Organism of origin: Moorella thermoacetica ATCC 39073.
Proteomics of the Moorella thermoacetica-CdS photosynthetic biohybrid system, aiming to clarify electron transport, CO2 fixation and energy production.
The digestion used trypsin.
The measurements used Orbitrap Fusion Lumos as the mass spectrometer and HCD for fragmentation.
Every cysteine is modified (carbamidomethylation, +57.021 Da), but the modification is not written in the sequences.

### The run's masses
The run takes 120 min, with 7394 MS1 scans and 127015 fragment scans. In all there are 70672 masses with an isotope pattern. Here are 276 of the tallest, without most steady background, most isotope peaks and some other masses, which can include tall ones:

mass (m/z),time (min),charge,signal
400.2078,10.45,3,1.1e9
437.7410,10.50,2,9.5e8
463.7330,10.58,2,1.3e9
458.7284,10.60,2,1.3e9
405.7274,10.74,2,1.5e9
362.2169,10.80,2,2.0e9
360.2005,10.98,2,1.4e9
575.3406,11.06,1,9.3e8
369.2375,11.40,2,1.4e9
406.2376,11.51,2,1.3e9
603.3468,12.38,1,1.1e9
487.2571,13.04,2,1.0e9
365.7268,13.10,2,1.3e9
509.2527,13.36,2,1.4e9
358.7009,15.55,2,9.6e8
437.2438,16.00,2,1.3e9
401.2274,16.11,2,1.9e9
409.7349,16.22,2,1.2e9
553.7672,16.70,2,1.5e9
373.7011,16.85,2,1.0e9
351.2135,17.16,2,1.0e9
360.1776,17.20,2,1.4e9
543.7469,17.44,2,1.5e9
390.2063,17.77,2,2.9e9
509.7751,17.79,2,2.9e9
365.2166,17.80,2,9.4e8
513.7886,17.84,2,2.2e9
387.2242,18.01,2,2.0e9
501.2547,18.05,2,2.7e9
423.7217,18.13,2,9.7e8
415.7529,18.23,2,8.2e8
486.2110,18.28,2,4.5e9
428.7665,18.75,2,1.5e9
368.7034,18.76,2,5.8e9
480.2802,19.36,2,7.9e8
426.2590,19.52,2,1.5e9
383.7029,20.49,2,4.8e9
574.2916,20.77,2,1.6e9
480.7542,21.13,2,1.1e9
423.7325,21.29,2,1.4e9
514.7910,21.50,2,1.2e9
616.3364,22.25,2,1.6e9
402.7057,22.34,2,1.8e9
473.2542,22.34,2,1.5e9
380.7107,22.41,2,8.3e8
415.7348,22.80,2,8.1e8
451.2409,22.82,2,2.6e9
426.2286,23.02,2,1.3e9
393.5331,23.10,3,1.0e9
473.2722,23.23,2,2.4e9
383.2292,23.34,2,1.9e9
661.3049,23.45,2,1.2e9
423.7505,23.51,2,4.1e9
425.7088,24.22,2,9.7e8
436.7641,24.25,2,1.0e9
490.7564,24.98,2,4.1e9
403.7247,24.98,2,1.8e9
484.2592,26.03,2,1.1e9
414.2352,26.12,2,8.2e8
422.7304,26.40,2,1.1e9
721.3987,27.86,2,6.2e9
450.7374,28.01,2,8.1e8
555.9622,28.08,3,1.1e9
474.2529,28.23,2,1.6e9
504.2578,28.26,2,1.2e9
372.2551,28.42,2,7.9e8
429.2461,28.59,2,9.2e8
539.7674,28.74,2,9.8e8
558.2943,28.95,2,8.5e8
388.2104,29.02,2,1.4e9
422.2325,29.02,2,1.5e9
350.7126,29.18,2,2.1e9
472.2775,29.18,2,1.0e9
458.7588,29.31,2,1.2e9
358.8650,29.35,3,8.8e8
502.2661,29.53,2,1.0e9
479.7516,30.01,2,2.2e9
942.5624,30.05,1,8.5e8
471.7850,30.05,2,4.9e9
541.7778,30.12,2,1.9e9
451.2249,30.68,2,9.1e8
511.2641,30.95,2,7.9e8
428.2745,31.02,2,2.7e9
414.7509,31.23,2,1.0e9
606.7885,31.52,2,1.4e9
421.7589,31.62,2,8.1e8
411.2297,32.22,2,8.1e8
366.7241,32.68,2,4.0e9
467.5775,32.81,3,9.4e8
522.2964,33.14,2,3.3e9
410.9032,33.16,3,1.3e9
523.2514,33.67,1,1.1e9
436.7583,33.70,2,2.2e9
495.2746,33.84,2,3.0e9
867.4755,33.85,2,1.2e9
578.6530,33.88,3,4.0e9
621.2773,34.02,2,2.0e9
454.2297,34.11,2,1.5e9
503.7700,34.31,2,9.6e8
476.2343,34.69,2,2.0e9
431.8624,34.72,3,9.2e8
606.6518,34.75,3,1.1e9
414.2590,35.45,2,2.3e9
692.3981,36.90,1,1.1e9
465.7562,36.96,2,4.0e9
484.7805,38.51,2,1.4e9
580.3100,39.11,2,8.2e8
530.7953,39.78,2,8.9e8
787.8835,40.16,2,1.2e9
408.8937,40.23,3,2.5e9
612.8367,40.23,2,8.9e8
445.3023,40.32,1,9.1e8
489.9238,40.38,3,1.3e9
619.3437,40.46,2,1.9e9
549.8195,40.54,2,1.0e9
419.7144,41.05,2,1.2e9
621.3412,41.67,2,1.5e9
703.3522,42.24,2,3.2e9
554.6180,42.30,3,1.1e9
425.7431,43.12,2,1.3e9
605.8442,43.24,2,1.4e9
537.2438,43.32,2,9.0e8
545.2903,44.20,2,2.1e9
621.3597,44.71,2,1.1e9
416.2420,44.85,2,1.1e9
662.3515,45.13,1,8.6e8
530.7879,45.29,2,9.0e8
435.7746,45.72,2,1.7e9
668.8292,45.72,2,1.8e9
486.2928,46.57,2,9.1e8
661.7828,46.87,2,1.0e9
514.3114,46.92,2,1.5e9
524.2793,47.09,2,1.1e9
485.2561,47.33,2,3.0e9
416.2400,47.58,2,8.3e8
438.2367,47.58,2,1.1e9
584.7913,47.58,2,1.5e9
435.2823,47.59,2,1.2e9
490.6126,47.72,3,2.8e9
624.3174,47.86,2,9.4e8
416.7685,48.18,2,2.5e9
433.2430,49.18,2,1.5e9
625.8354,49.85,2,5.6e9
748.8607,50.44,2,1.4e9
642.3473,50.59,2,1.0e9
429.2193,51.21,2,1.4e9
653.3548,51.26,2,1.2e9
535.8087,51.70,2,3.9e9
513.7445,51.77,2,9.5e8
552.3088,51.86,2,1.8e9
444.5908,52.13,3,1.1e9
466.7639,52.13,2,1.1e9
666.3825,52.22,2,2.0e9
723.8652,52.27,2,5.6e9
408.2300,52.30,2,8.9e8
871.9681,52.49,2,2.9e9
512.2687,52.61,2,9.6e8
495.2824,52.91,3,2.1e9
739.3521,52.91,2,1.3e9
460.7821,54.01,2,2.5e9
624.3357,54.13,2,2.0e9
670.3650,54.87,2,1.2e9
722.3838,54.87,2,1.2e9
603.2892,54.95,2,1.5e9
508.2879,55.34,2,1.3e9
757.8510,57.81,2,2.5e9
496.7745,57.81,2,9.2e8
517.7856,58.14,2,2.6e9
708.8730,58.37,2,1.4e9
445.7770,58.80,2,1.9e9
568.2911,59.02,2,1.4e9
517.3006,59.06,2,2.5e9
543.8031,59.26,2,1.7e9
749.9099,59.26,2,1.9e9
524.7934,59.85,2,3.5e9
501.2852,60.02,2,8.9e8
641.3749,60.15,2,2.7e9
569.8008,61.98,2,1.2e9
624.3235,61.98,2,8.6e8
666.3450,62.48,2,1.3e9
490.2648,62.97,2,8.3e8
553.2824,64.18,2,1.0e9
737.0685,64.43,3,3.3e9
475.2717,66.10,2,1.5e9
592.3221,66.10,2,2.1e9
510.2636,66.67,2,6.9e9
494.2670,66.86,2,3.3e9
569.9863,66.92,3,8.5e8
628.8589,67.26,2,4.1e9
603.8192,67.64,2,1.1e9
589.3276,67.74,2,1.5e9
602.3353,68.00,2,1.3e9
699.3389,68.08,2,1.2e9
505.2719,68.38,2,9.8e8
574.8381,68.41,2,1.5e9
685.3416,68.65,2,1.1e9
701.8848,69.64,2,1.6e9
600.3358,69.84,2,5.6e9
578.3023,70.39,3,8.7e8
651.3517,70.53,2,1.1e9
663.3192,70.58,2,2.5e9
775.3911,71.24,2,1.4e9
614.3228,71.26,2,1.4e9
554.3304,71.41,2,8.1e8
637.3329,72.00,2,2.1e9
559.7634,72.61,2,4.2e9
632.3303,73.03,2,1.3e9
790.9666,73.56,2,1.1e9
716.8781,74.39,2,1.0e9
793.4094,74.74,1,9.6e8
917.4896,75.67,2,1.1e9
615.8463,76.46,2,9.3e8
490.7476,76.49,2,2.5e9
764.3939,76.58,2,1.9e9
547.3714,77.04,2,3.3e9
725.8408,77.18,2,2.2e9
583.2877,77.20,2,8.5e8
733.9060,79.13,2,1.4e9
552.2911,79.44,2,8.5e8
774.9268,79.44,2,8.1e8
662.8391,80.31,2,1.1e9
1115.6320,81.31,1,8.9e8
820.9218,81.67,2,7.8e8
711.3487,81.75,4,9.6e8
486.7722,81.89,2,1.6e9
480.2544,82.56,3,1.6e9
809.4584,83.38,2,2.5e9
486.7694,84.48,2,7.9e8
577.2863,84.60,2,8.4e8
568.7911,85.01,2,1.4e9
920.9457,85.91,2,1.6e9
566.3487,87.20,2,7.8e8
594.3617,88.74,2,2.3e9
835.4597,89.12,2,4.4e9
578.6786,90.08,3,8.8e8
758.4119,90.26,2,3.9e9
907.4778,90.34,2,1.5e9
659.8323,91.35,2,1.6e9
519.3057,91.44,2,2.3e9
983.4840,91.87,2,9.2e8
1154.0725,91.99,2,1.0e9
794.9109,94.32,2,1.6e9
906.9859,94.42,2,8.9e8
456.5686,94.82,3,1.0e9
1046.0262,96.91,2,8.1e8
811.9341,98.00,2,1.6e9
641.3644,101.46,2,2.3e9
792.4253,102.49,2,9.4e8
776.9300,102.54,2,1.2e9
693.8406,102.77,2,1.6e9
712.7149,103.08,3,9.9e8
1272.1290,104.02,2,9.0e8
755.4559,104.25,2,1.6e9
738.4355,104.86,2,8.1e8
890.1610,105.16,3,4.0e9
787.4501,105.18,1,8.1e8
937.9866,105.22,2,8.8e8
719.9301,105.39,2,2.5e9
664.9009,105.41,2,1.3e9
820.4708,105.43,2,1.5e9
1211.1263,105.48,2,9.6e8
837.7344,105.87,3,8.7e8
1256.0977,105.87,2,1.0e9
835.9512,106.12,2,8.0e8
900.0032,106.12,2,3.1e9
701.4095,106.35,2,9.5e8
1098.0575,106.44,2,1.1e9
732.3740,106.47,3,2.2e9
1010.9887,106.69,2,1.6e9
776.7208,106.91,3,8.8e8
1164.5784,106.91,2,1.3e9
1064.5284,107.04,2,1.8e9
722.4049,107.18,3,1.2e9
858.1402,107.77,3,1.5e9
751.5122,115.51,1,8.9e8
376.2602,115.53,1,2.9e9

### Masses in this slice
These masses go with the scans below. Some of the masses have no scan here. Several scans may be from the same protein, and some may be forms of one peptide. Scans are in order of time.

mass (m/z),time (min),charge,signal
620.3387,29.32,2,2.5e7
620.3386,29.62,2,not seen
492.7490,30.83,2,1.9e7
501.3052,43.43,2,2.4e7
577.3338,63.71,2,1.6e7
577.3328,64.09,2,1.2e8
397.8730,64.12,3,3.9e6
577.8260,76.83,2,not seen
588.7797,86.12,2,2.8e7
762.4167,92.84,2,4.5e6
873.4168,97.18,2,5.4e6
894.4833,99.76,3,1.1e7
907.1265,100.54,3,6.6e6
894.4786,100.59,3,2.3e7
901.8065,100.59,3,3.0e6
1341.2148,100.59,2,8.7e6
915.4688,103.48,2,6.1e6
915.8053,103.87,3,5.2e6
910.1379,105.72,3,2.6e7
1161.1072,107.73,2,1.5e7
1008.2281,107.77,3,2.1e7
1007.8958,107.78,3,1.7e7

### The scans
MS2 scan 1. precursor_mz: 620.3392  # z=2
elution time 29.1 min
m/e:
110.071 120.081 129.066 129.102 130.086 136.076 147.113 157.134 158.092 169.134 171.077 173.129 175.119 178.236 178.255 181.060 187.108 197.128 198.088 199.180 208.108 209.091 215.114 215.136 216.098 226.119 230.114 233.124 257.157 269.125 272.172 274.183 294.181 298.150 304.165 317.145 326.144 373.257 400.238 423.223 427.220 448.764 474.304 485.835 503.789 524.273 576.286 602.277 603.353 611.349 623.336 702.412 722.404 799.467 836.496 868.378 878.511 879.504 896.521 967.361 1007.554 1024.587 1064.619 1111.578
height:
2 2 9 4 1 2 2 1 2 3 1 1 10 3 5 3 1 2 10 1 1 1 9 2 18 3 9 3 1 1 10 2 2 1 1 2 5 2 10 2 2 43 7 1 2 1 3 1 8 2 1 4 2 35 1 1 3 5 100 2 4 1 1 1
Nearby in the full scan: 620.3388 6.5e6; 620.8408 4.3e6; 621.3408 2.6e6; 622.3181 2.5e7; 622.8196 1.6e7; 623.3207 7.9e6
Fragment assignments: 175.119: y(1) +R, 373.257: y(3) +VV, 474.304: y(4) +T, 603.353: y(5) +E, 702.412: y(6) +V, 799.467: y(7) +P, 400.238: y(7)^2, 896.521: y(8) +P, 448.764: y(8)^2, 1024.587: y(9) +Q, 129.066: b(2) +GA, 216.098: b(3) +S, 158.092: y(1)-NH3, 878.511: y(8)-H2O, 1007.554: y(9)-NH3, 503.789: y(9)-H2O^2, 198.088: b(3)-H2O, 326.144: b(4)-H2O, 169.134: int(PV-CO), 197.128: int(PV), 226.119: int(QP), 294.181: int(PPV), 423.223: int(PPVE), 427.220: int(PVET), 524.273: int(PPVET)
ID: GASQPPVETVVR
ID confidence: secure, 99%
Source protein: Acetyl-CoA carboxylase, biotin carboxyl carrier protein (Moth_1525, Q2RIA5)

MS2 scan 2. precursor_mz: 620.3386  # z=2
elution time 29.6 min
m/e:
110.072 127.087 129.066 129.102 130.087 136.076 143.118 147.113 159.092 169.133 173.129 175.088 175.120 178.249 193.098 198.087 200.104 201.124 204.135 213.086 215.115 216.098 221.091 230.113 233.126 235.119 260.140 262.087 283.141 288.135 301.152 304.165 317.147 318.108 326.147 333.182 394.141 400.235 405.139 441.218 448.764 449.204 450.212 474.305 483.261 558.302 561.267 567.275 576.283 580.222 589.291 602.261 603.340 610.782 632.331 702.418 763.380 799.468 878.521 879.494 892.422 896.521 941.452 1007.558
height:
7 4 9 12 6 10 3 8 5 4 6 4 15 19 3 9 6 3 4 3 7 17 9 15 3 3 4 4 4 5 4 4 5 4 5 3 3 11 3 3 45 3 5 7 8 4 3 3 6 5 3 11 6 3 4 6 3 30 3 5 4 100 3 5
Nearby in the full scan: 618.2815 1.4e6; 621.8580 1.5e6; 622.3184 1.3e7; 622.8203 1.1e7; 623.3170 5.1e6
The same precursor as scan 1. The peaks in common include that scan's b(3), y(1), y(4), y(6), y(7), y(7)^2, y(8) and y(8)^2.
Fragment assignments: 175.120: y(1) +R, 474.305: y(4) +TVV, 702.418: y(6) +VE, 799.468: y(7) +P, 400.235: y(7)^2, 896.521: y(8) +P, 448.764: y(8)^2, 129.066: b(2) +GA, 216.098: b(3) +S, 879.494: y(8)-NH3, 1007.558: y(9)-NH3, 198.087: b(3)-H2O, 326.147: b(4)-H2O, 173.129: int(TV-CO), 201.124: int(TV)
ID: GASQPPVETVVR
ID confidence: secure, 99%
Source protein: Acetyl-CoA carboxylase, biotin carboxyl carrier protein (Moth_1525, Q2RIA5)

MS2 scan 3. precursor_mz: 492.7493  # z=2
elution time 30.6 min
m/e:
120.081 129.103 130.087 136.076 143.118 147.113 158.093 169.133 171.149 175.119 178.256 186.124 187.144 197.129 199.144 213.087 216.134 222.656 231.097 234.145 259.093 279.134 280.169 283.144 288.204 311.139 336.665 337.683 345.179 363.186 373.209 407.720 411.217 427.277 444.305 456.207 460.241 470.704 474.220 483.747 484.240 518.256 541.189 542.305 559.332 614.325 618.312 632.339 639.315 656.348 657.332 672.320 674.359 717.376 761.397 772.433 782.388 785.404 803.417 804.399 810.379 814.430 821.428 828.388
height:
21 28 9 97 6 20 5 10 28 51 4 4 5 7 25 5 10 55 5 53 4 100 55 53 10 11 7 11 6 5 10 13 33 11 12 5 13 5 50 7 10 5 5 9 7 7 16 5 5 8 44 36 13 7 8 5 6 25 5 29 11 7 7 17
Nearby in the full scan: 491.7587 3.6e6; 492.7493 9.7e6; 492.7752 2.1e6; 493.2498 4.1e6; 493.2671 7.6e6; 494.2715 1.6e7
Fragment assignments: 175.119: y(1) +R, 444.305: y(3) +LR, 559.332: y(4) +D, 280.169: y(4)^2, 674.359: y(5) +D, 337.683: y(5)^2, 821.428: y(6) +F, 411.217: y(6)^2, 311.139: b(2) +YF, 541.189: b(4) +DD, 810.379: b(6) +LR, 158.093: y(1)-NH3, 427.277: y(3)-NH3, 542.305: y(4)-NH3, 656.348: y(5)-H2O, 657.332: y(5)-NH3, 803.417: y(6)-H2O, 804.399: y(6)-NH3, 283.144: a(2), 782.388: a(6), 483.747: precursor-H2O^2, 484.240: precursor-NH3^2, 120.081: imm(F), 136.076: imm(Y)
ID: YFDDLRR
ID confidence: secure, 98%
Source protein: Acetyl-CoA carboxylase, biotin carboxyl carrier protein (Moth_1525, Q2RIA5)
Apparently also in the isolation window: VVLPDSPEK, 2+, precursor 492.27. Ions: 147.113: y(1), 199.144: b(2), 373.209: y(3), 460.241: y(4), 672.320: y(6), 785.404: y(7)

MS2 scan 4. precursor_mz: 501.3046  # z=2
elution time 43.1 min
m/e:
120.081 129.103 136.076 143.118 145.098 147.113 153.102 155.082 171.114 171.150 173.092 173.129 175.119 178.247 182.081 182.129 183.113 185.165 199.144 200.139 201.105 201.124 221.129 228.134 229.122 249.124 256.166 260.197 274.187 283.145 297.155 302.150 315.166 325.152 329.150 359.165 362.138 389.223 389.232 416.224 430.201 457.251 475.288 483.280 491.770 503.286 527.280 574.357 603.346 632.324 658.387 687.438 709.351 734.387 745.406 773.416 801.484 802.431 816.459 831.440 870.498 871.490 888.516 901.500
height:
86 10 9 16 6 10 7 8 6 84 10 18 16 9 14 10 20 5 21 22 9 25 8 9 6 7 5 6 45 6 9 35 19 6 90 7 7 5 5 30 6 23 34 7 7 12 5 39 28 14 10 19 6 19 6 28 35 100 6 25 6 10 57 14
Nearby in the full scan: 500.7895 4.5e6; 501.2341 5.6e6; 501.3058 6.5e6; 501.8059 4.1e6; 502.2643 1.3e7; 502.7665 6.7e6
Fragment assignments: 147.113: y(1) +K, 260.197: y(2) +L, 475.288: y(4) +SQ, 574.357: y(5) +V, 687.438: y(6) +L, 801.484: y(7) +N, 888.516: y(8) +S, 201.124: b(2) +IS, 315.166: b(3) +N, 129.103: y(1)-H2O, 870.498: y(8)-H2O, 871.490: y(8)-NH3, 183.113: b(2)-H2O, 297.155: b(3)-H2O, 173.129: a(2)
ID: ISNLVSQLK
ID confidence: secure, 99%
Source protein: Acetyl-CoA carboxylase, biotin carboxyl carrier protein (Moth_1525, Q2RIA5)

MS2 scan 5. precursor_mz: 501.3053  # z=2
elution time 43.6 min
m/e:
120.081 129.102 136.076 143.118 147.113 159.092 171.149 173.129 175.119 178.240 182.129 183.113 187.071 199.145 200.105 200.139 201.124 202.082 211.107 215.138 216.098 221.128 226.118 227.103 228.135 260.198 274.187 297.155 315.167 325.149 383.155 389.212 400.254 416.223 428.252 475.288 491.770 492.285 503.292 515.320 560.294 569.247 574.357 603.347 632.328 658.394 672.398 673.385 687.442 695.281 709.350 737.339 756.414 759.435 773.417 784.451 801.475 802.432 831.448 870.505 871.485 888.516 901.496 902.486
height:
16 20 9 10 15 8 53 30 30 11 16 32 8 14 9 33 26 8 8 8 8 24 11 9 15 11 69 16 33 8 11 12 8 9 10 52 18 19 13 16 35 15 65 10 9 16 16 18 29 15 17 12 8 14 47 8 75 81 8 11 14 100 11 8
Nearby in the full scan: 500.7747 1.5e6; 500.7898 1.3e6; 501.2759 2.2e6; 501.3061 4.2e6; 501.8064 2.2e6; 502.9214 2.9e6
The same precursor as scan 4 and at about the same time. The peaks in common include that scan's b(2), b(3), y(1), y(2), y(4), y(5), y(6) and y(8).
Fragment assignments: 147.113: y(1) +K, 260.198: y(2) +L, 475.288: y(4) +SQ, 574.357: y(5) +V, 687.442: y(6) +L, 888.516: y(8) +SN, 201.124: b(2) +IS, 315.167: b(3) +N, 428.252: b(4) +L, 129.102: y(1)-H2O, 784.451: y(7)-NH3, 870.505: y(8)-H2O, 871.485: y(8)-NH3, 183.113: b(2)-H2O, 297.155: b(3)-H2O, 173.129: a(2), 400.254: a(4)
ID: ISNLVSQLK
ID confidence: secure, 99%
Source protein: Acetyl-CoA carboxylase, biotin carboxyl carrier protein (Moth_1525, Q2RIA5)

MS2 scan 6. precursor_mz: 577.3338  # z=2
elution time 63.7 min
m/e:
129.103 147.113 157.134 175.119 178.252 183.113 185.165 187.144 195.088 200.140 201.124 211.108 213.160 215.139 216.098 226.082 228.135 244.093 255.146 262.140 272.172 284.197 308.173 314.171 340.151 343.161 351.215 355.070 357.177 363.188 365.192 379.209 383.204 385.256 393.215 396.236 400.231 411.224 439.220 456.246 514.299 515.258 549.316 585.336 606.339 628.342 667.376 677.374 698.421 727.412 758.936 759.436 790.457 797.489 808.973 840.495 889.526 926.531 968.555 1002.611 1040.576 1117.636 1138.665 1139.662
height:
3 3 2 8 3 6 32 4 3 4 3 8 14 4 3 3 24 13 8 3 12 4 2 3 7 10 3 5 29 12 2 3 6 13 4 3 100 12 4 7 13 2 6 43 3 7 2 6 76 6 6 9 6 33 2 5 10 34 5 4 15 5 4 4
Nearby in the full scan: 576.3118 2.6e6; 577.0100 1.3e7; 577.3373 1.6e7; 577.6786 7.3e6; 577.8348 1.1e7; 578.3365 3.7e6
Fragment assignments: 175.119: y(1) +R, 272.172: y(2) +P, 385.256: y(3) +I, 514.299: y(4) +E, 585.336: y(5) +A, 698.421: y(6) +L, 797.489: y(7) +V, 926.531: y(8) +E, 1040.576: y(9) +N, 228.135: b(2) +IN, 357.177: b(3) +E, 456.246: b(4) +V, 255.146: y(2)-NH3, 211.108: b(2)-NH3, 340.151: b(3)-NH3, 439.220: b(4)-NH3, 200.140: a(2), 185.165: int(VL-CO), 213.160: int(VL), 216.098: int(NE-CO), 226.082: int(NE-H2O), 244.093: int(NE), 284.197: int(VLA), 314.171: int(LAE), 343.161: int(NEV), 411.224: int(AEIP)
ID: INEVLAEIPR
ID confidence: secure, 99%
Source protein: Acetyl-CoA carboxylase, biotin carboxyl carrier protein (Moth_1525, Q2RIA5)

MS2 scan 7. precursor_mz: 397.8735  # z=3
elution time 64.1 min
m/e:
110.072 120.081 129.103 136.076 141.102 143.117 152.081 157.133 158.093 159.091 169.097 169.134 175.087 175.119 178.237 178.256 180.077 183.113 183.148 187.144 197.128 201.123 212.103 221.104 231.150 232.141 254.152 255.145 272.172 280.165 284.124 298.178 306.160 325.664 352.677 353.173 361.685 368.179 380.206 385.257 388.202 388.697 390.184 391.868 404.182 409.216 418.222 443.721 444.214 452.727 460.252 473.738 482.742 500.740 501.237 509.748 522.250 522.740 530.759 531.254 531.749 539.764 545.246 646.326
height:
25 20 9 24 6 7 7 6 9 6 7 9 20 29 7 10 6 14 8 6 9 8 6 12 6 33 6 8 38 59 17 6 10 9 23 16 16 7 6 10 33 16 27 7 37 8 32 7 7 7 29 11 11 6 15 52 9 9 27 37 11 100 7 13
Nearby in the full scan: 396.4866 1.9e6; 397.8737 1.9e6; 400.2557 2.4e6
Against scan 6, this peptide measures about 37.95 Da heavier. Shared peaks include scan 6's y(1), y(2) and y(3).
Fragment assignments: 175.119: y(1) +R, 272.172: y(2) +P, 385.257: y(3) +I, 418.222: y(7)^2, 482.742: y(8)^2 +E, 539.764: y(9)^2 +N, 158.093: y(1)-NH3, 255.145: y(2)-NH3, 409.216: y(7)-H2O^2, 473.738: y(8)-H2O^2, 530.759: y(9)-H2O^2, 531.254: y(9)-NH3^2, 391.868: precursor-H2O^3
ID: INEVLAEIPR and a calcium ion in place of two protons (+37.947 Da), position not fixed by the fragments
ID confidence: probable, 90%
Source protein: Acetyl-CoA carboxylase, biotin carboxyl carrier protein (Moth_1525, Q2RIA5)

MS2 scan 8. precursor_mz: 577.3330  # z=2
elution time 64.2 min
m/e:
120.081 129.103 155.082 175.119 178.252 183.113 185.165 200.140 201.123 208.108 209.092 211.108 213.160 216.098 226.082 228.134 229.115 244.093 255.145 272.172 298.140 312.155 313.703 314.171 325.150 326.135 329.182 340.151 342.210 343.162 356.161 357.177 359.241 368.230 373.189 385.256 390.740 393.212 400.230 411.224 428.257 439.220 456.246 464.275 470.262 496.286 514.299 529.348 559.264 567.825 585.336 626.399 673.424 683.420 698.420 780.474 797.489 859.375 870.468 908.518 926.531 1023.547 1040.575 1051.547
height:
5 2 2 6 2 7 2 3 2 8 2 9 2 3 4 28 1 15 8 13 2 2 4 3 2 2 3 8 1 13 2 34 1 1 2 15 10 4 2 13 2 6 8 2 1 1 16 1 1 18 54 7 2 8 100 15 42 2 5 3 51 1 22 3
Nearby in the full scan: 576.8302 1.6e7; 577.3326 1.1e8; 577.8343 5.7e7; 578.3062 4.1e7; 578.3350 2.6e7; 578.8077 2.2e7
Same precursor as scan 6 and at about the same time. Recurring here: that scan's y(2), y(3), y(4), y(5), y(6), y(7), y(8) and y(9).
Fragment assignments: 175.119: y(1) +R, 272.172: y(2) +P, 385.256: y(3) +I, 514.299: y(4) +E, 585.336: y(5) +A, 698.420: y(6) +L, 797.489: y(7) +V, 926.531: y(8) +E, 1040.575: y(9) +N, 228.134: b(2) +IN, 357.177: b(3) +E, 456.246: b(4) +V, 255.145: y(2)-NH3, 368.230: y(3)-NH3, 496.286: y(4)-H2O, 908.518: y(8)-H2O, 1023.547: y(9)-NH3, 211.108: b(2)-NH3, 340.151: b(3)-NH3, 439.220: b(4)-NH3, 200.140: a(2), 329.182: a(3), 185.165: int(VL-CO), 213.160: int(VL), 216.098: int(NE-CO), 226.082: int(NE-H2O), 244.093: int(NE), 314.171: int(LAE), 325.150: int(NEV-H2O), 343.162: int(NEV), 411.224: int(AEIP)
ID: INEVLAEIPR
ID confidence: secure, 99%
Source protein: Acetyl-CoA carboxylase, biotin carboxyl carrier protein (Moth_1525, Q2RIA5)
Apparently also in the isolation window: QPFPGPGLAIR, 2+, precursor 576.83. Ions: 359.241: y(3), 373.189: b(3), 529.348: y(5), 626.399: y(6), 683.420: y(7), 780.474: y(8)

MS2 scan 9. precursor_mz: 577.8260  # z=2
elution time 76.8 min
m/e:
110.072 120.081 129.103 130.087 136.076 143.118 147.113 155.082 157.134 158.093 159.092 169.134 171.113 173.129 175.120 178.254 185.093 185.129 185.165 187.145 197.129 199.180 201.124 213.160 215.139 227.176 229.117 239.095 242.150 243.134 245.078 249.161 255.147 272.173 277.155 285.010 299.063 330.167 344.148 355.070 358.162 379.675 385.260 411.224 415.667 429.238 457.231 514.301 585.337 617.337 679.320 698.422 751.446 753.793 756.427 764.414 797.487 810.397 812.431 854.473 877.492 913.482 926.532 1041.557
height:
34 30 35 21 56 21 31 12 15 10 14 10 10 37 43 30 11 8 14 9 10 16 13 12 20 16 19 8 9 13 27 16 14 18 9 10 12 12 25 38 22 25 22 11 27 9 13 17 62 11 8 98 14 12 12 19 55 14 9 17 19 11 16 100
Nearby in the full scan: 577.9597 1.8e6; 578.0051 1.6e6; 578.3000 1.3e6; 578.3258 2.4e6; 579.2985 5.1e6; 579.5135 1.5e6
Relative to scan 6, the neutral mass is about 0.98 Da heavier. Shared peaks include that scan's y(1), y(2), y(3), y(4), y(5), y(6), y(7) and y(8). Moved by the same mass: scan 6's b(2) to 229.117, b(3) to 358.162, b(4) to 457.231, y(9) to 1041.557.
Fragment assignments: 175.120: y(1) +R, 272.173: y(2) +P, 385.260: y(3) +I, 514.301: y(4) +E, 585.337: y(5) +A, 698.422: y(6) +L, 797.487: y(7) +V, 926.532: y(8) +E, 1041.557: y(9) +N[+0.9840], 229.117: b(2) +IN[+0.9840], 358.162: b(3) +E, 457.231: b(4) +V, 158.093: y(1)-NH3, 255.147: y(2)-NH3, 201.124: a(2), 330.167: a(3), 429.238: a(4), 344.148: int(N[+0.9840]EV), 411.224: int(AEIP)
ID: IN[+0.9840]EVLAEIPR
ID confidence: secure, 99%
Source protein: Acetyl-CoA carboxylase, biotin carboxyl carrier protein (Moth_1525, Q2RIA5)

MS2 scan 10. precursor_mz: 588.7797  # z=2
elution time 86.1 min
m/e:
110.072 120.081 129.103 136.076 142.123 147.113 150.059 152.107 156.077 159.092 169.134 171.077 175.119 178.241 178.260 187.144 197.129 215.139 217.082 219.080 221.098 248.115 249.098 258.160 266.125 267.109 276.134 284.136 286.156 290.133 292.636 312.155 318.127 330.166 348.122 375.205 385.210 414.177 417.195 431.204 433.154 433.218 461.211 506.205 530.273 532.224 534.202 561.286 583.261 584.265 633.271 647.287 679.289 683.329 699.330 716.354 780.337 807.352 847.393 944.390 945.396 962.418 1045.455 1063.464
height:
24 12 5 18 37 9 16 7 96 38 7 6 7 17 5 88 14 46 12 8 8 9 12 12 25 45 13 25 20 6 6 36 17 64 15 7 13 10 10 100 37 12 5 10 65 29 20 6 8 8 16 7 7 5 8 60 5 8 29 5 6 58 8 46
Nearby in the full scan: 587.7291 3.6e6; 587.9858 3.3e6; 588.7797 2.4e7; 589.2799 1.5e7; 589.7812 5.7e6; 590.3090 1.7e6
Fragment assignments: 156.077: y(1) +H, 284.136: y(2) +Q, 431.204: y(3) +F, 530.273: y(4) +V, 716.354: y(5) +W, 847.393: y(6) +M, 962.418: y(7) +D, 1063.464: y(8) +T, 215.139: b(2) +IT, 330.166: b(3) +D, 461.211: b(4) +M, 647.287: b(5) +W, 266.125: y(2)-H2O, 267.109: y(2)-NH3, 414.177: y(3)-NH3, 699.330: y(5)-NH3, 945.396: y(7)-NH3, 1045.455: y(8)-H2O, 197.129: b(2)-H2O, 312.155: b(3)-H2O, 187.144: a(2), 217.082: int(TD), 258.160: int(WV-CO), 276.134: int(FQ), 286.156: int(WV), 290.133: int(MW-CO), 318.127: int(MW), 348.122: int(TDM), 375.205: int(VFQ), 417.195: int(MWV), 433.154: int(DMW), 532.224: int(DMWV), 534.202: int(TDMW), 561.286: int(WVFQ), 110.072: imm(H), 120.081: imm(F), 159.092: imm(W)
ID: ITDMWVFQH
ID confidence: secure, 99%
Source protein: Acetyl-CoA carboxylase, biotin carboxyl carrier protein (Moth_1525, Q2RIA5)

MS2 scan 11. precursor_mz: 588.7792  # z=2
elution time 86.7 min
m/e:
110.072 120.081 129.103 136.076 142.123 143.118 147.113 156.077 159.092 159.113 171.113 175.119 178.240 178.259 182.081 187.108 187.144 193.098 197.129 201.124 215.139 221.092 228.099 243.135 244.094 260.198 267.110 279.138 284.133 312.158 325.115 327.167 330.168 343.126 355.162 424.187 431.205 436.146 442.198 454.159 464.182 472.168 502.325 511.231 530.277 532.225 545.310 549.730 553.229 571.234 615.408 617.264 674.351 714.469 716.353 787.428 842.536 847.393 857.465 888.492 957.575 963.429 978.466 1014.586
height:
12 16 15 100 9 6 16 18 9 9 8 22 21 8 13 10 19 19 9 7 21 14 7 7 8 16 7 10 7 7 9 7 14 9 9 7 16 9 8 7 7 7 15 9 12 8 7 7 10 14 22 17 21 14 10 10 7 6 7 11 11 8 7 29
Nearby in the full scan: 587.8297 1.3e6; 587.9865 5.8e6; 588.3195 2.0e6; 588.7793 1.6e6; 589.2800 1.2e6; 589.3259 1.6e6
Same precursor as scan 10. Recurring here: that scan's b(2), b(3), y(1), y(2), y(3), y(4), y(5) and y(6).
Fragment assignments: 156.077: y(1) +H, 284.133: y(2) +Q, 431.205: y(3) +F, 530.277: y(4) +V, 716.353: y(5) +W, 847.393: y(6) +M, 215.139: b(2) +IT, 330.168: b(3) +D, 267.110: y(2)-NH3, 197.129: b(2)-H2O, 312.158: b(3)-H2O, 187.144: a(2), 532.225: int(DMWV), 110.072: imm(H), 120.081: imm(F), 159.092: imm(W)
ID: ITDMWVFQH
ID confidence: secure, 99%
Source protein: Acetyl-CoA carboxylase, biotin carboxyl carrier protein (Moth_1525, Q2RIA5)

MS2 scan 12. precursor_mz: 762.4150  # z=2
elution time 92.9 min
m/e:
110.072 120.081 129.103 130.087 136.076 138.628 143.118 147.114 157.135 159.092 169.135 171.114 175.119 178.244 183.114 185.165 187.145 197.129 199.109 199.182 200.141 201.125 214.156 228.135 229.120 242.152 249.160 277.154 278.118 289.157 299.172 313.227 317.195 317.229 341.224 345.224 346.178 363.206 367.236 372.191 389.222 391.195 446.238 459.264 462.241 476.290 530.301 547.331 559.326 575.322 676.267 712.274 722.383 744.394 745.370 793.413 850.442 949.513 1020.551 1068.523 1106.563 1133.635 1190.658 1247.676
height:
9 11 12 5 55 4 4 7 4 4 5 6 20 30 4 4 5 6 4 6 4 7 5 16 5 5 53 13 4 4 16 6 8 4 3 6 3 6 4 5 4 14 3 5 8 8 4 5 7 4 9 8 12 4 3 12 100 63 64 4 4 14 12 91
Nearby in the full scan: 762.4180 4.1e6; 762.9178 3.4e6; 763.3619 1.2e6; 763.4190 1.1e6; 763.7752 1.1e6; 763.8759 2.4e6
Fragment assignments: 175.119: y(1) +R, 317.195: y(3) +AA, 446.238: y(4) +E, 559.326: y(5) +L, 722.383: y(6) +Y, 793.413: y(7) +A, 850.442: y(8) +G, 949.513: y(9) +V, 1020.551: y(10) +A, 1133.635: y(11) +L, 1190.658: y(12) +G, 1247.676: y(13) +G, 277.154: b(2) +YI, 391.195: b(4) +GG, 575.322: b(6) +LA, 249.160: a(2), 363.206: a(4), 143.118: int(IG-CO), 171.114: int(IG), 228.135: int(IGG), 242.152: int(GLA), 299.172: int(GGLA), 136.076: imm(Y)
ID: YIGGLAVGAYLEAAR
ID confidence: secure, 99%
Source protein: Acetyl-CoA carboxylase, biotin carboxyl carrier protein (Moth_1525, Q2RIA5)

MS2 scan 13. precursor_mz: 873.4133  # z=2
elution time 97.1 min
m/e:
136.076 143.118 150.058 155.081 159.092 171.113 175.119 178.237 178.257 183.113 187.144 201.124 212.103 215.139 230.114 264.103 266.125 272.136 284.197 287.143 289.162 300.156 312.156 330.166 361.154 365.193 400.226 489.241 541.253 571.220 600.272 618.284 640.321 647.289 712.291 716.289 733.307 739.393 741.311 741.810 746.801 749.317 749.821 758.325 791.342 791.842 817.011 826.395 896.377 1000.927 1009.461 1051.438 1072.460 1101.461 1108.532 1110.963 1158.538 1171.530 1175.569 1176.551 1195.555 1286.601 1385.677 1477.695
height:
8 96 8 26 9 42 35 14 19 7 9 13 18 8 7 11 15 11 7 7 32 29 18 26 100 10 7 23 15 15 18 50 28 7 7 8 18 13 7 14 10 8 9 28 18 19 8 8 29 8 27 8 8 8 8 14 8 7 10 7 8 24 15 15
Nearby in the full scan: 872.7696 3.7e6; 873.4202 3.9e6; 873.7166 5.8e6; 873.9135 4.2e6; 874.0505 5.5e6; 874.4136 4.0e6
Compared with scan 10, this peptide measures about 569.27 Da heavier. Recurring here: that scan's b(2), b(3) and b(5).
Fragment assignments: 150.058: y(1) +M, 264.103: y(3) +GG, 361.154: y(4) +P, 215.139: b(2) +IT, 330.166: b(3) +D, 647.289: b(5) +MW, 1158.538: b(9), 1286.601: b(10) +Q, 1385.677: b(11) +V, 312.156: b(3)-H2O, 187.144: a(2), 212.103: int(PGG), 365.193: int(HQV), 541.253: int(FQHQ), 159.092: imm(W)
ID: ITDMWVFQHQVPGGM
ID confidence: secure, 99%
Source protein: Acetyl-CoA carboxylase, biotin carboxyl carrier protein (Moth_1525, Q2RIA5)

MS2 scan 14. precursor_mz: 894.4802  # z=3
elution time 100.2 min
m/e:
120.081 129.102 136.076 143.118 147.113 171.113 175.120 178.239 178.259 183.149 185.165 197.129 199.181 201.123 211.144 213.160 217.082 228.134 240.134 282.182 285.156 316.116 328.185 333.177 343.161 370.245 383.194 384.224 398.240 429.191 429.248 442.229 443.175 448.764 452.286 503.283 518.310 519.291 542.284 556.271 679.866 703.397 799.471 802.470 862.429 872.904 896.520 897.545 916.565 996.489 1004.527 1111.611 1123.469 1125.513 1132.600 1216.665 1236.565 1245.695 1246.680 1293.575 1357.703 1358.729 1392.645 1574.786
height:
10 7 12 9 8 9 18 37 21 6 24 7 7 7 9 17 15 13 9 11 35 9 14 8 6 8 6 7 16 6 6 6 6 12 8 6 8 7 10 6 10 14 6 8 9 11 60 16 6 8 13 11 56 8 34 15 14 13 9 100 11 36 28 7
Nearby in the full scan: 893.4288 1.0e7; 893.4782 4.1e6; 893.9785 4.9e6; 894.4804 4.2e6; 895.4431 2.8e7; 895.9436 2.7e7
Compared with scan 1, the neutral mass is about 1441.75 Da heavier. Recurring here: that scan's y(1), y(7), y(8) and y(8)^2.
Fragment assignments: 175.120: y(1) +R, 799.471: y(7), 896.520: y(8) +P, 448.764: y(8)^2, 1111.611: y(10) +SQ, 228.134: b(3) +AGV, 343.161: b(4) +D, 442.229: b(5) +V, 120.081: imm(F)
ID: AGVDVVDTASVPLAFGASQPPVETVVR
ID confidence: probable, 90%
Source protein: Acetyl-CoA carboxylase, biotin carboxyl carrier protein (Moth_1525, Q2RIA5)
Apparently also in the isolation window: VLDTPSEELVSLAVDAK, 2+, precursor 893.48. Ions: 147.113: y(1), 213.160: b(2), 328.185: b(3), 333.177: y(3), 503.283: y(5), 703.397: y(7), 802.470: y(8)

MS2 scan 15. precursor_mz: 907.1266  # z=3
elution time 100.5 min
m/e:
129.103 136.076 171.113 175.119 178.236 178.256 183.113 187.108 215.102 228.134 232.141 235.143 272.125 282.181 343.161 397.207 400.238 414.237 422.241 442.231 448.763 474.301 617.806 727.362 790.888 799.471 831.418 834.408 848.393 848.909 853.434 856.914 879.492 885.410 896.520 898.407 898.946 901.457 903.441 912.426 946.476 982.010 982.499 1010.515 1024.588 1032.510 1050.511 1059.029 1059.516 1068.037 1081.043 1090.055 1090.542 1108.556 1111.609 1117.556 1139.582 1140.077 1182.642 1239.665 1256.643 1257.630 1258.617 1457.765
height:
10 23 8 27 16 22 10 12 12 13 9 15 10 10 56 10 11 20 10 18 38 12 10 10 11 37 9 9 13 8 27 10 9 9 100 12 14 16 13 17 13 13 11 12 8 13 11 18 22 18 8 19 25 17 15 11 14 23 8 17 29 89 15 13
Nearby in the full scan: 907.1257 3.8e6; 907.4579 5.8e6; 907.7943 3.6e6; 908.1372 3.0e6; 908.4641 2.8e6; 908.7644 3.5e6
Fragment assignments: none made
ID: unassigned

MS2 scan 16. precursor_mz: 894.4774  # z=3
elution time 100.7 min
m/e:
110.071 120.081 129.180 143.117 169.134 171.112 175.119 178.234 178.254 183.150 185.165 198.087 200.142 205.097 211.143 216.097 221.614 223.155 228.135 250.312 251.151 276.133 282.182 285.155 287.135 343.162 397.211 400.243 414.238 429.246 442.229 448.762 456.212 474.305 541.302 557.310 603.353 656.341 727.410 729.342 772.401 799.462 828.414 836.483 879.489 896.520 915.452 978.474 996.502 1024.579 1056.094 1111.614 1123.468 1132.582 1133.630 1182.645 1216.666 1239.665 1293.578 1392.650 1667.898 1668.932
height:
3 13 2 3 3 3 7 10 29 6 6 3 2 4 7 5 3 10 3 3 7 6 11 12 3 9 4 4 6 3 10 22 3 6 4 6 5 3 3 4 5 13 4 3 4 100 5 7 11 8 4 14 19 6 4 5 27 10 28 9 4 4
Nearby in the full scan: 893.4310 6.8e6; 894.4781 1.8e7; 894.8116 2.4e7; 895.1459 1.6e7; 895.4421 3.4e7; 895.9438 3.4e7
The same precursor as scan 14. Shared peaks include that scan's b(3), b(4), b(5), y(1), y(7), y(8), y(8)^2 and y(10).
Fragment assignments: 175.119: y(1) +R, 474.305: y(4) +TVV, 603.353: y(5) +E, 799.462: y(7) +PV, 400.243: y(7)^2, 896.520: y(8) +P, 448.762: y(8)^2, 1024.579: y(9) +Q, 1111.614: y(10) +S, 1182.645: y(11) +A, 1239.665: y(12) +G, 1667.898: y(16), 228.135: b(3) +AGV, 343.162: b(4) +D, 442.229: b(5) +V, 541.302: b(6) +V, 828.414: b(9) +DTA, 915.452: b(10) +S, 879.489: y(8)-NH3, 996.502: b(11)-H2O, 200.142: a(3), 414.238: a(5), 183.150: int(PL-CO), 198.087: int(SQ-H2O), 205.097: int(FG), 211.143: int(PL), 216.097: int(SQ), 276.133: int(AFG), 282.182: int(PLA), 287.135: int(ASQ), 557.310: int(PLAFGA), 120.081: imm(F)
ID: AGVDVVDTASVPLAFGASQPPVETVVR
ID confidence: secure, 99%
Source protein: Acetyl-CoA carboxylase, biotin carboxyl carrier protein (Moth_1525, Q2RIA5)

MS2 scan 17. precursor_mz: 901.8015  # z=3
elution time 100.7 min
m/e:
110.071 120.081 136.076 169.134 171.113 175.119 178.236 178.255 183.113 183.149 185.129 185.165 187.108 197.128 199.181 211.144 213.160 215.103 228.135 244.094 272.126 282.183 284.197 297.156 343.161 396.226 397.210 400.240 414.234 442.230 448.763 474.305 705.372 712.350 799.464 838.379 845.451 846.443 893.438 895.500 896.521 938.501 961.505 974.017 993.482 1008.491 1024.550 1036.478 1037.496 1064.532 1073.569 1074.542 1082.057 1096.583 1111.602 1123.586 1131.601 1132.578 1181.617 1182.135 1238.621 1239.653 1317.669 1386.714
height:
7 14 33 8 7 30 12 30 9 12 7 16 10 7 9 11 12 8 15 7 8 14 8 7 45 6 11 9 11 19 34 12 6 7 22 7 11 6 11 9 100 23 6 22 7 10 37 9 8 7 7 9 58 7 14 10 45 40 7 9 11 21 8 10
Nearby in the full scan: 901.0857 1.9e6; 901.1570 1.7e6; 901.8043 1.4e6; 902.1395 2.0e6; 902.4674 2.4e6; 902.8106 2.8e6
Fragment assignments: none made
ID: none found

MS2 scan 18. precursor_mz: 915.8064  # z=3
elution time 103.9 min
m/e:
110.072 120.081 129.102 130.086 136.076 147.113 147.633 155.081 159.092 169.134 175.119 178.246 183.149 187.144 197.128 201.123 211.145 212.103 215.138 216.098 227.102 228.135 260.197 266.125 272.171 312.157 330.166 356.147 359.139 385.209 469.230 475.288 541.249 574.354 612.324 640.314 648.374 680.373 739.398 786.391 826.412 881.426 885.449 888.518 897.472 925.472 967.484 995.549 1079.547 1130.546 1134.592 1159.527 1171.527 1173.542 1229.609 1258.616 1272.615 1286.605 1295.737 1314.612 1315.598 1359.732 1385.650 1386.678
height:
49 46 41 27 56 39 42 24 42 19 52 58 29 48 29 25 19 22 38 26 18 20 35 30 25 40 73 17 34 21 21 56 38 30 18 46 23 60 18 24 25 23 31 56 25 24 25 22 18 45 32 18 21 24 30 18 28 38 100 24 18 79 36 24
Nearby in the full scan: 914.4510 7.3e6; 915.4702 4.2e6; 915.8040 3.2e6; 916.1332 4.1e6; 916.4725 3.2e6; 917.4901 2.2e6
Fragment assignments: 147.113: y(1) +K, 260.197: y(2) +L, 475.288: y(4) +SQ, 574.354: y(5) +V, 888.518: y(8) +SNL, 1359.732: y(13), 680.373: y(13)^2, 215.138: b(2) +IT, 330.166: b(3) +D, 1286.605: b(10), 1385.650: b(11) +V, 129.102: y(1)-H2O, 130.086: y(1)-NH3, 1295.737: y(13)-CH4SO, 648.374: y(13)-CH4SO^2, 197.128: b(2)-H2O, 312.157: b(3)-H2O, 187.144: a(2), 212.103: int(PGG), 359.139: int(PGGM[+15.9949]), 541.249: int(FQHQ), 110.072: imm(H), 120.081: imm(F), 159.092: imm(W)
ID: ITDMWVFQHQVPGGM[+15.9949]ISNLVSQLK picked at isotope +1
ID confidence: probable, 90%
Source protein: Acetyl-CoA carboxylase, biotin carboxyl carrier protein (Moth_1525, Q2RIA5)

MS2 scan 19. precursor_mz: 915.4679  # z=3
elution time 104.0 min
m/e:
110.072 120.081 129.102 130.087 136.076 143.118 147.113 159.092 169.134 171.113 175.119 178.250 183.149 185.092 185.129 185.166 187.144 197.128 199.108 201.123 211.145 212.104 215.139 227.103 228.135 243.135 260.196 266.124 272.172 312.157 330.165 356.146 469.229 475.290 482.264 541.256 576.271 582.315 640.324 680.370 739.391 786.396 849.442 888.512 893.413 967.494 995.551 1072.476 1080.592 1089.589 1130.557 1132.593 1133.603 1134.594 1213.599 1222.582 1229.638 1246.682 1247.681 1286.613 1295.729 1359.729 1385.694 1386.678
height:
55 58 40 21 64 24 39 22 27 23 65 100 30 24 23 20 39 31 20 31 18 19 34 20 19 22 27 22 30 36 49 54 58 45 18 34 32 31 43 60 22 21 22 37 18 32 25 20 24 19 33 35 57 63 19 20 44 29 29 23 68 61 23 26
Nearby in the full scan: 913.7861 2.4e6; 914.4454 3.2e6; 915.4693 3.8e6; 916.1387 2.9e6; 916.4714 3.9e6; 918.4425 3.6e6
Relative to scan 13, the neutral mass is about 998.57 Da heavier. Recurring here: that scan's b(2), b(3) and b(10). Moved by the same mass: scan 13's y(4) to 1359.729 (y(13) here).
Fragment assignments: 147.113: y(1) +K, 260.196: y(2) +L, 475.290: y(4) +SQ, 888.512: y(8), 1359.729: y(13), 680.370: y(13)^2, 215.139: b(2) +IT, 330.165: b(3) +D, 893.413: b(7), 1286.613: b(10) +QHQ, 129.102: y(1)-H2O, 130.087: y(1)-NH3, 1295.729: y(13)-CH4SO, 1133.603: y(20)-H2O^2, 197.128: b(2)-H2O, 312.157: b(3)-H2O, 187.144: a(2), 212.104: int(PGG), 110.072: imm(H), 120.081: imm(F), 159.092: imm(W)
ID: ITDMWVFQHQVPGGM[+15.9949]ISNLVSQLK
ID confidence: probable, 85%
Source protein: Acetyl-CoA carboxylase, biotin carboxyl carrier protein (Moth_1525, Q2RIA5)

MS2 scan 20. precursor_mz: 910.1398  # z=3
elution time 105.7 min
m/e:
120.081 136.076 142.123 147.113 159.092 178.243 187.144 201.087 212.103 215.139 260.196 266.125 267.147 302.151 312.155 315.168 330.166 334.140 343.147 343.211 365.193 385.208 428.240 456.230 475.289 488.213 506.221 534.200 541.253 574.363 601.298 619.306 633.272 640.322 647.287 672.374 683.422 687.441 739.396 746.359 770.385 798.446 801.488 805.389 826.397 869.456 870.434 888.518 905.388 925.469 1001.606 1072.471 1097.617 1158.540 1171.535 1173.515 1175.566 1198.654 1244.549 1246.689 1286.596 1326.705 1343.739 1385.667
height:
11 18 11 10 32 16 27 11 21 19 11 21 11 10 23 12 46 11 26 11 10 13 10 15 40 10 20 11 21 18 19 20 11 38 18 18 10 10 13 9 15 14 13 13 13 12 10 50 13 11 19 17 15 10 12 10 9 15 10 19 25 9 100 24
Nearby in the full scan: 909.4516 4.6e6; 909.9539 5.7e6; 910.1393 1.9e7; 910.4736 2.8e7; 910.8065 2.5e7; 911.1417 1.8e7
Relative to scan 19, this peptide measures about 15.98 Da lighter. The peaks in common include that scan's b(2), b(3), b(10), y(1), y(2), y(4) and y(8). Shifted by that mass, divided by the ion's charge: scan 19's y(13) to 1343.739, y(13)^2 to 672.374.
Fragment assignments: 147.113: y(1) +K, 260.196: y(2) +L, 475.289: y(4) +SQ, 574.363: y(5) +V, 687.441: y(6) +L, 801.488: y(7) +N, 888.518: y(8) +S, 1001.606: y(9) +I, 1246.689: y(12) +GGM, 1343.739: y(13) +P, 672.374: y(13)^2, 215.139: b(2) +IT, 330.166: b(3) +D, 647.287: b(5) +MW, 746.359: b(6) +V, 1158.540: b(9) +FQH, 1286.596: b(10) +Q, 1385.667: b(11) +V, 770.385: b(13)^2 +PG, 1326.705: y(13)-NH3, 312.155: b(3)-H2O, 187.144: a(2), 212.103: int(PGG), 266.125: int(QH), 315.168: int(ISN), 343.147: int(PGGM), 365.193: int(HQV), 456.230: int(PGGMI), 534.200: int(TDMW), 541.253: int(FQHQ), 120.081: imm(F), 159.092: imm(W)
ID: ITDMWVFQHQVPGGMISNLVSQLK
ID confidence: secure, 99%
Source protein: Acetyl-CoA carboxylase, biotin carboxyl carrier protein (Moth_1525, Q2RIA5)

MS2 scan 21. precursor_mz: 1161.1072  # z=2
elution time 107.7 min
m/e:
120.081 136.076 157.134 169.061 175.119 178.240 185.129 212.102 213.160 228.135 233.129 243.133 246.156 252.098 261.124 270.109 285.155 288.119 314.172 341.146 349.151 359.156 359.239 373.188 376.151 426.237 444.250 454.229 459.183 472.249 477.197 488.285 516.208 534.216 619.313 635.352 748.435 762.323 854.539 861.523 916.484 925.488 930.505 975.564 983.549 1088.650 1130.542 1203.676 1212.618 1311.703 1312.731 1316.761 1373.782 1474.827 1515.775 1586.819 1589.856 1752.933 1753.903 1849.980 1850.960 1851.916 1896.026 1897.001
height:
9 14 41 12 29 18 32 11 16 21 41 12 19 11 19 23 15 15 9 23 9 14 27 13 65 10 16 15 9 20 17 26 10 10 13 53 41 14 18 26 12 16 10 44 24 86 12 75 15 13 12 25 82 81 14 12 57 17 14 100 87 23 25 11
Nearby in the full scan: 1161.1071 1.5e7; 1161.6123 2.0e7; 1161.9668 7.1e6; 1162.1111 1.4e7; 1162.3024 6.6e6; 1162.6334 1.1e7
Fragment assignments: 175.119: y(1) +R, 246.156: y(2) +A, 359.239: y(3) +I, 488.285: y(4) +E, 635.352: y(5) +F, 748.435: y(6) +L, 861.523: y(7) +L, 975.564: y(8) +N, 1088.650: y(9) +L, 1203.676: y(10) +D, 1316.761: y(11) +L, 1373.782: y(12) +G, 1474.827: y(13) +T, 1589.856: y(14) +D, 1752.933: y(15) +Y, 1849.980: y(16) +P, 925.488: y(16)^2, 185.129: b(2) +AL, 314.172: b(3) +E, 916.484: y(16)-H2O^2, 454.229: b(5)-H2O, 157.134: a(2), 228.135: int(LN), 233.129: int(PY-CO), 243.133: int(LE), 261.124: int(PY), 270.109: int(EGT-H2O), 288.119: int(EGT), 376.151: int(PYD), 477.197: int(TPYD), 120.081: imm(F), 136.076: imm(Y)
ID: ALEGTPYDTGLDLNLLFEIAR
ID confidence: secure, 99%
Source protein: Acetyl-CoA carboxylase, biotin carboxyl carrier protein (Moth_1525, Q2RIA5)

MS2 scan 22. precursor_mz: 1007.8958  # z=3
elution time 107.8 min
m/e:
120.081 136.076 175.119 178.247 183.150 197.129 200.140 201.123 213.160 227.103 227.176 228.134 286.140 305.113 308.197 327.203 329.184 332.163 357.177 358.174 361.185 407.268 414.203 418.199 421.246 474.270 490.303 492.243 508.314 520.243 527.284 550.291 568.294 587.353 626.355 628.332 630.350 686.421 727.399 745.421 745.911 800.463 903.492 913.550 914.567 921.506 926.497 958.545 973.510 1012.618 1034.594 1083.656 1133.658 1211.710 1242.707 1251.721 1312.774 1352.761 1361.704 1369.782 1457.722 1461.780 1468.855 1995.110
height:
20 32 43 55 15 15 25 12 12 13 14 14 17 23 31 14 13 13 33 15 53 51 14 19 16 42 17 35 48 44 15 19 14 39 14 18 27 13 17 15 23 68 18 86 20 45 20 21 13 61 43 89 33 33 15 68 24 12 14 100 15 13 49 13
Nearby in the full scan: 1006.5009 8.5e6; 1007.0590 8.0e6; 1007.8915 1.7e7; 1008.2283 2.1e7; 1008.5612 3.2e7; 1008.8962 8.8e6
Fragment assignments: 175.119: y(1) +R, 361.185: y(3) +GE, 474.270: y(4) +L, 587.353: y(5) +L, 686.421: y(6) +V, 800.463: y(7) +N, 913.550: y(8) +L, 1012.618: y(9) +V, 1083.656: y(10) +A, 1211.710: y(11) +Q, 1312.774: y(12) +T, 1369.782: y(13) +G, 1468.855: y(14) +V, 1995.110: y(19), 1251.721: y(24)^2, 357.177: b(4), 520.243: b(5) +Y, 926.497: b(9), 1352.761: y(13)-NH3, 1242.707: y(24)-H2O^2, 329.184: a(4), 492.243: a(5), 200.140: int(LN-CO), 201.123: int(VT), 213.160: int(LV), 227.176: int(LL), 228.134: int(LN), 286.140: int(DLG), 308.197: int(PPL), 327.203: int(VLN), 358.174: int(YPP), 407.268: int(PPLV), 508.314: int(PPLVT), 527.284: int(PTSQI), 626.355: int(PTSQIV), 136.076: imm(Y)
ID: ADLGYPPLVTPTSQIVGTQAVLNVLLGER
ID confidence: secure, 99%
Source protein: Acetyl-CoA carboxylase, biotin carboxyl carrier protein (Moth_1525, Q2RIA5)

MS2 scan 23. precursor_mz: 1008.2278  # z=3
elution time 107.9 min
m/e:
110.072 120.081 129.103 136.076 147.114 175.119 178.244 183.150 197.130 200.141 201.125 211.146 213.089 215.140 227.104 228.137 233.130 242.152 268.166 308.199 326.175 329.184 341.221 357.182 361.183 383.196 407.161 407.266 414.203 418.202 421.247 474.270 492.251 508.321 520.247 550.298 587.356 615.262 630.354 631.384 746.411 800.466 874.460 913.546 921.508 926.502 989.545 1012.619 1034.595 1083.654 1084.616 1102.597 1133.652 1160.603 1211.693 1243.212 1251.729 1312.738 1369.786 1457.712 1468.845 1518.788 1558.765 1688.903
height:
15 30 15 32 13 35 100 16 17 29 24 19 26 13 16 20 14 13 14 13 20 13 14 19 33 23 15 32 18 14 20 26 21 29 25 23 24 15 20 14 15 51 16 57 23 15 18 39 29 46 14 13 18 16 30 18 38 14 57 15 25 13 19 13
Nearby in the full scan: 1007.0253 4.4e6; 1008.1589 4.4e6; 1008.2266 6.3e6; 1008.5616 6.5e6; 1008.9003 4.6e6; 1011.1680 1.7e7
Fragment assignments: 175.119: y(1) +R, 361.183: y(3) +GE, 474.270: y(4) +L, 587.356: y(5) +L, 800.466: y(7) +NV, 913.546: y(8) +L, 1012.619: y(9) +V, 1083.654: y(10) +A, 1211.693: y(11) +Q, 1312.738: y(12) +T, 1369.786: y(13) +G, 1468.845: y(14) +V, 1251.729: y(24)^2, 357.182: b(4), 520.247: b(5) +Y, 926.502: b(9), 989.545: y(19)-NH3^2, 1243.212: y(24)-NH3^2, 329.184: a(4), 183.150: int(PL-CO), 200.141: int(LN-CO), 201.125: int(VT), 211.146: int(PL), 228.137: int(LN), 242.152: int(QI), 308.199: int(PPL), 341.221: int(QIV), 407.266: int(PPLV), 414.203: int(PTSQ), 136.076: imm(Y)
ID: ADLGYPPLVTPTSQIVGTQAVLNVLLGER picked at isotope +1
ID confidence: secure, 99%
Source protein: Acetyl-CoA carboxylase, biotin carboxyl carrier protein (Moth_1525, Q2RIA5)

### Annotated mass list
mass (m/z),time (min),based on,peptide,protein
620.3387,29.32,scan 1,GASQPPVETVVR,"Acetyl-CoA carboxylase, biotin carboxyl carrier protein (Q2RIA5)"
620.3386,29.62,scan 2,GASQPPVETVVR,"Acetyl-CoA carboxylase, biotin carboxyl carrier protein (Q2RIA5)"
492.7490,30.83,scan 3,YFDDLRR,"Acetyl-CoA carboxylase, biotin carboxyl carrier protein (Q2RIA5)"
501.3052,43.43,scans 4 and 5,ISNLVSQLK,"Acetyl-CoA carboxylase, biotin carboxyl carrier protein (Q2RIA5)"
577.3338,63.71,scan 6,INEVLAEIPR,"Acetyl-CoA carboxylase, biotin carboxyl carrier protein (Q2RIA5)"
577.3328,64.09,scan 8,INEVLAEIPR,"Acetyl-CoA carboxylase, biotin carboxyl carrier protein (Q2RIA5)"
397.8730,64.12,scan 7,INEVLAEIPR with a calcium ion in place of two protons (+37.947 Da) (unlocalised),"Acetyl-CoA carboxylase, biotin carboxyl carrier protein (Q2RIA5)"
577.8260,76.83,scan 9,IN[+0.9840]EVLAEIPR,"Acetyl-CoA carboxylase, biotin carboxyl carrier protein (Q2RIA5)"
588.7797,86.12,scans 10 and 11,ITDMWVFQH,"Acetyl-CoA carboxylase, biotin carboxyl carrier protein (Q2RIA5)"
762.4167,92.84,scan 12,YIGGLAVGAYLEAAR,"Acetyl-CoA carboxylase, biotin carboxyl carrier protein (Q2RIA5)"
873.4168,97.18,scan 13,ITDMWVFQHQVPGGM,"Acetyl-CoA carboxylase, biotin carboxyl carrier protein (Q2RIA5)"
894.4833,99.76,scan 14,AGVDVVDTASVPLAFGASQPPVETVVR,"Acetyl-CoA carboxylase, biotin carboxyl carrier protein (Q2RIA5)"
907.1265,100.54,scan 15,not assigned,-
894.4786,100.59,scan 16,AGVDVVDTASVPLAFGASQPPVETVVR,"Acetyl-CoA carboxylase, biotin carboxyl carrier protein (Q2RIA5)"
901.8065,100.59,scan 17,not assigned,-
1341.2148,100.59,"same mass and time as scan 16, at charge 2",AGVDVVDTASVPLAFGASQPPVETVVR,"Acetyl-CoA carboxylase, biotin carboxyl carrier protein (Q2RIA5)"
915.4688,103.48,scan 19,ITDMWVFQHQVPGGM[+15.9949]ISNLVSQLK,"Acetyl-CoA carboxylase, biotin carboxyl carrier protein (Q2RIA5)"
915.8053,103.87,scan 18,ITDMWVFQHQVPGGM[+15.9949]ISNLVSQLK picked at isotope +1,"Acetyl-CoA carboxylase, biotin carboxyl carrier protein (Q2RIA5)"
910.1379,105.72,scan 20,ITDMWVFQHQVPGGMISNLVSQLK,"Acetyl-CoA carboxylase, biotin carboxyl carrier protein (Q2RIA5)"
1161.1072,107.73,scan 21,ALEGTPYDTGLDLNLLFEIAR,"Acetyl-CoA carboxylase, biotin carboxyl carrier protein (Q2RIA5)"
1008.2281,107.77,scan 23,ADLGYPPLVTPTSQIVGTQAVLNVLLGER picked at isotope +1,"Acetyl-CoA carboxylase, biotin carboxyl carrier protein (Q2RIA5)"
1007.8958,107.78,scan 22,ADLGYPPLVTPTSQIVGTQAVLNVLLGER,"Acetyl-CoA carboxylase, biotin carboxyl carrier protein (Q2RIA5)"

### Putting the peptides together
- Scans 1, 2, 3, 4, 5, 6, 7, 8, 9, 10, 11, 12, 13, 14, 16, 18, 19, 20, 21, 22 and 23: 11 peptides of Acetyl-CoA carboxylase, biotin carboxyl carrier protein (Moth_1525, Q2RIA5). These scans cover residues 232-301, 312-335, 343-352 and 355-383 of its 643 residues.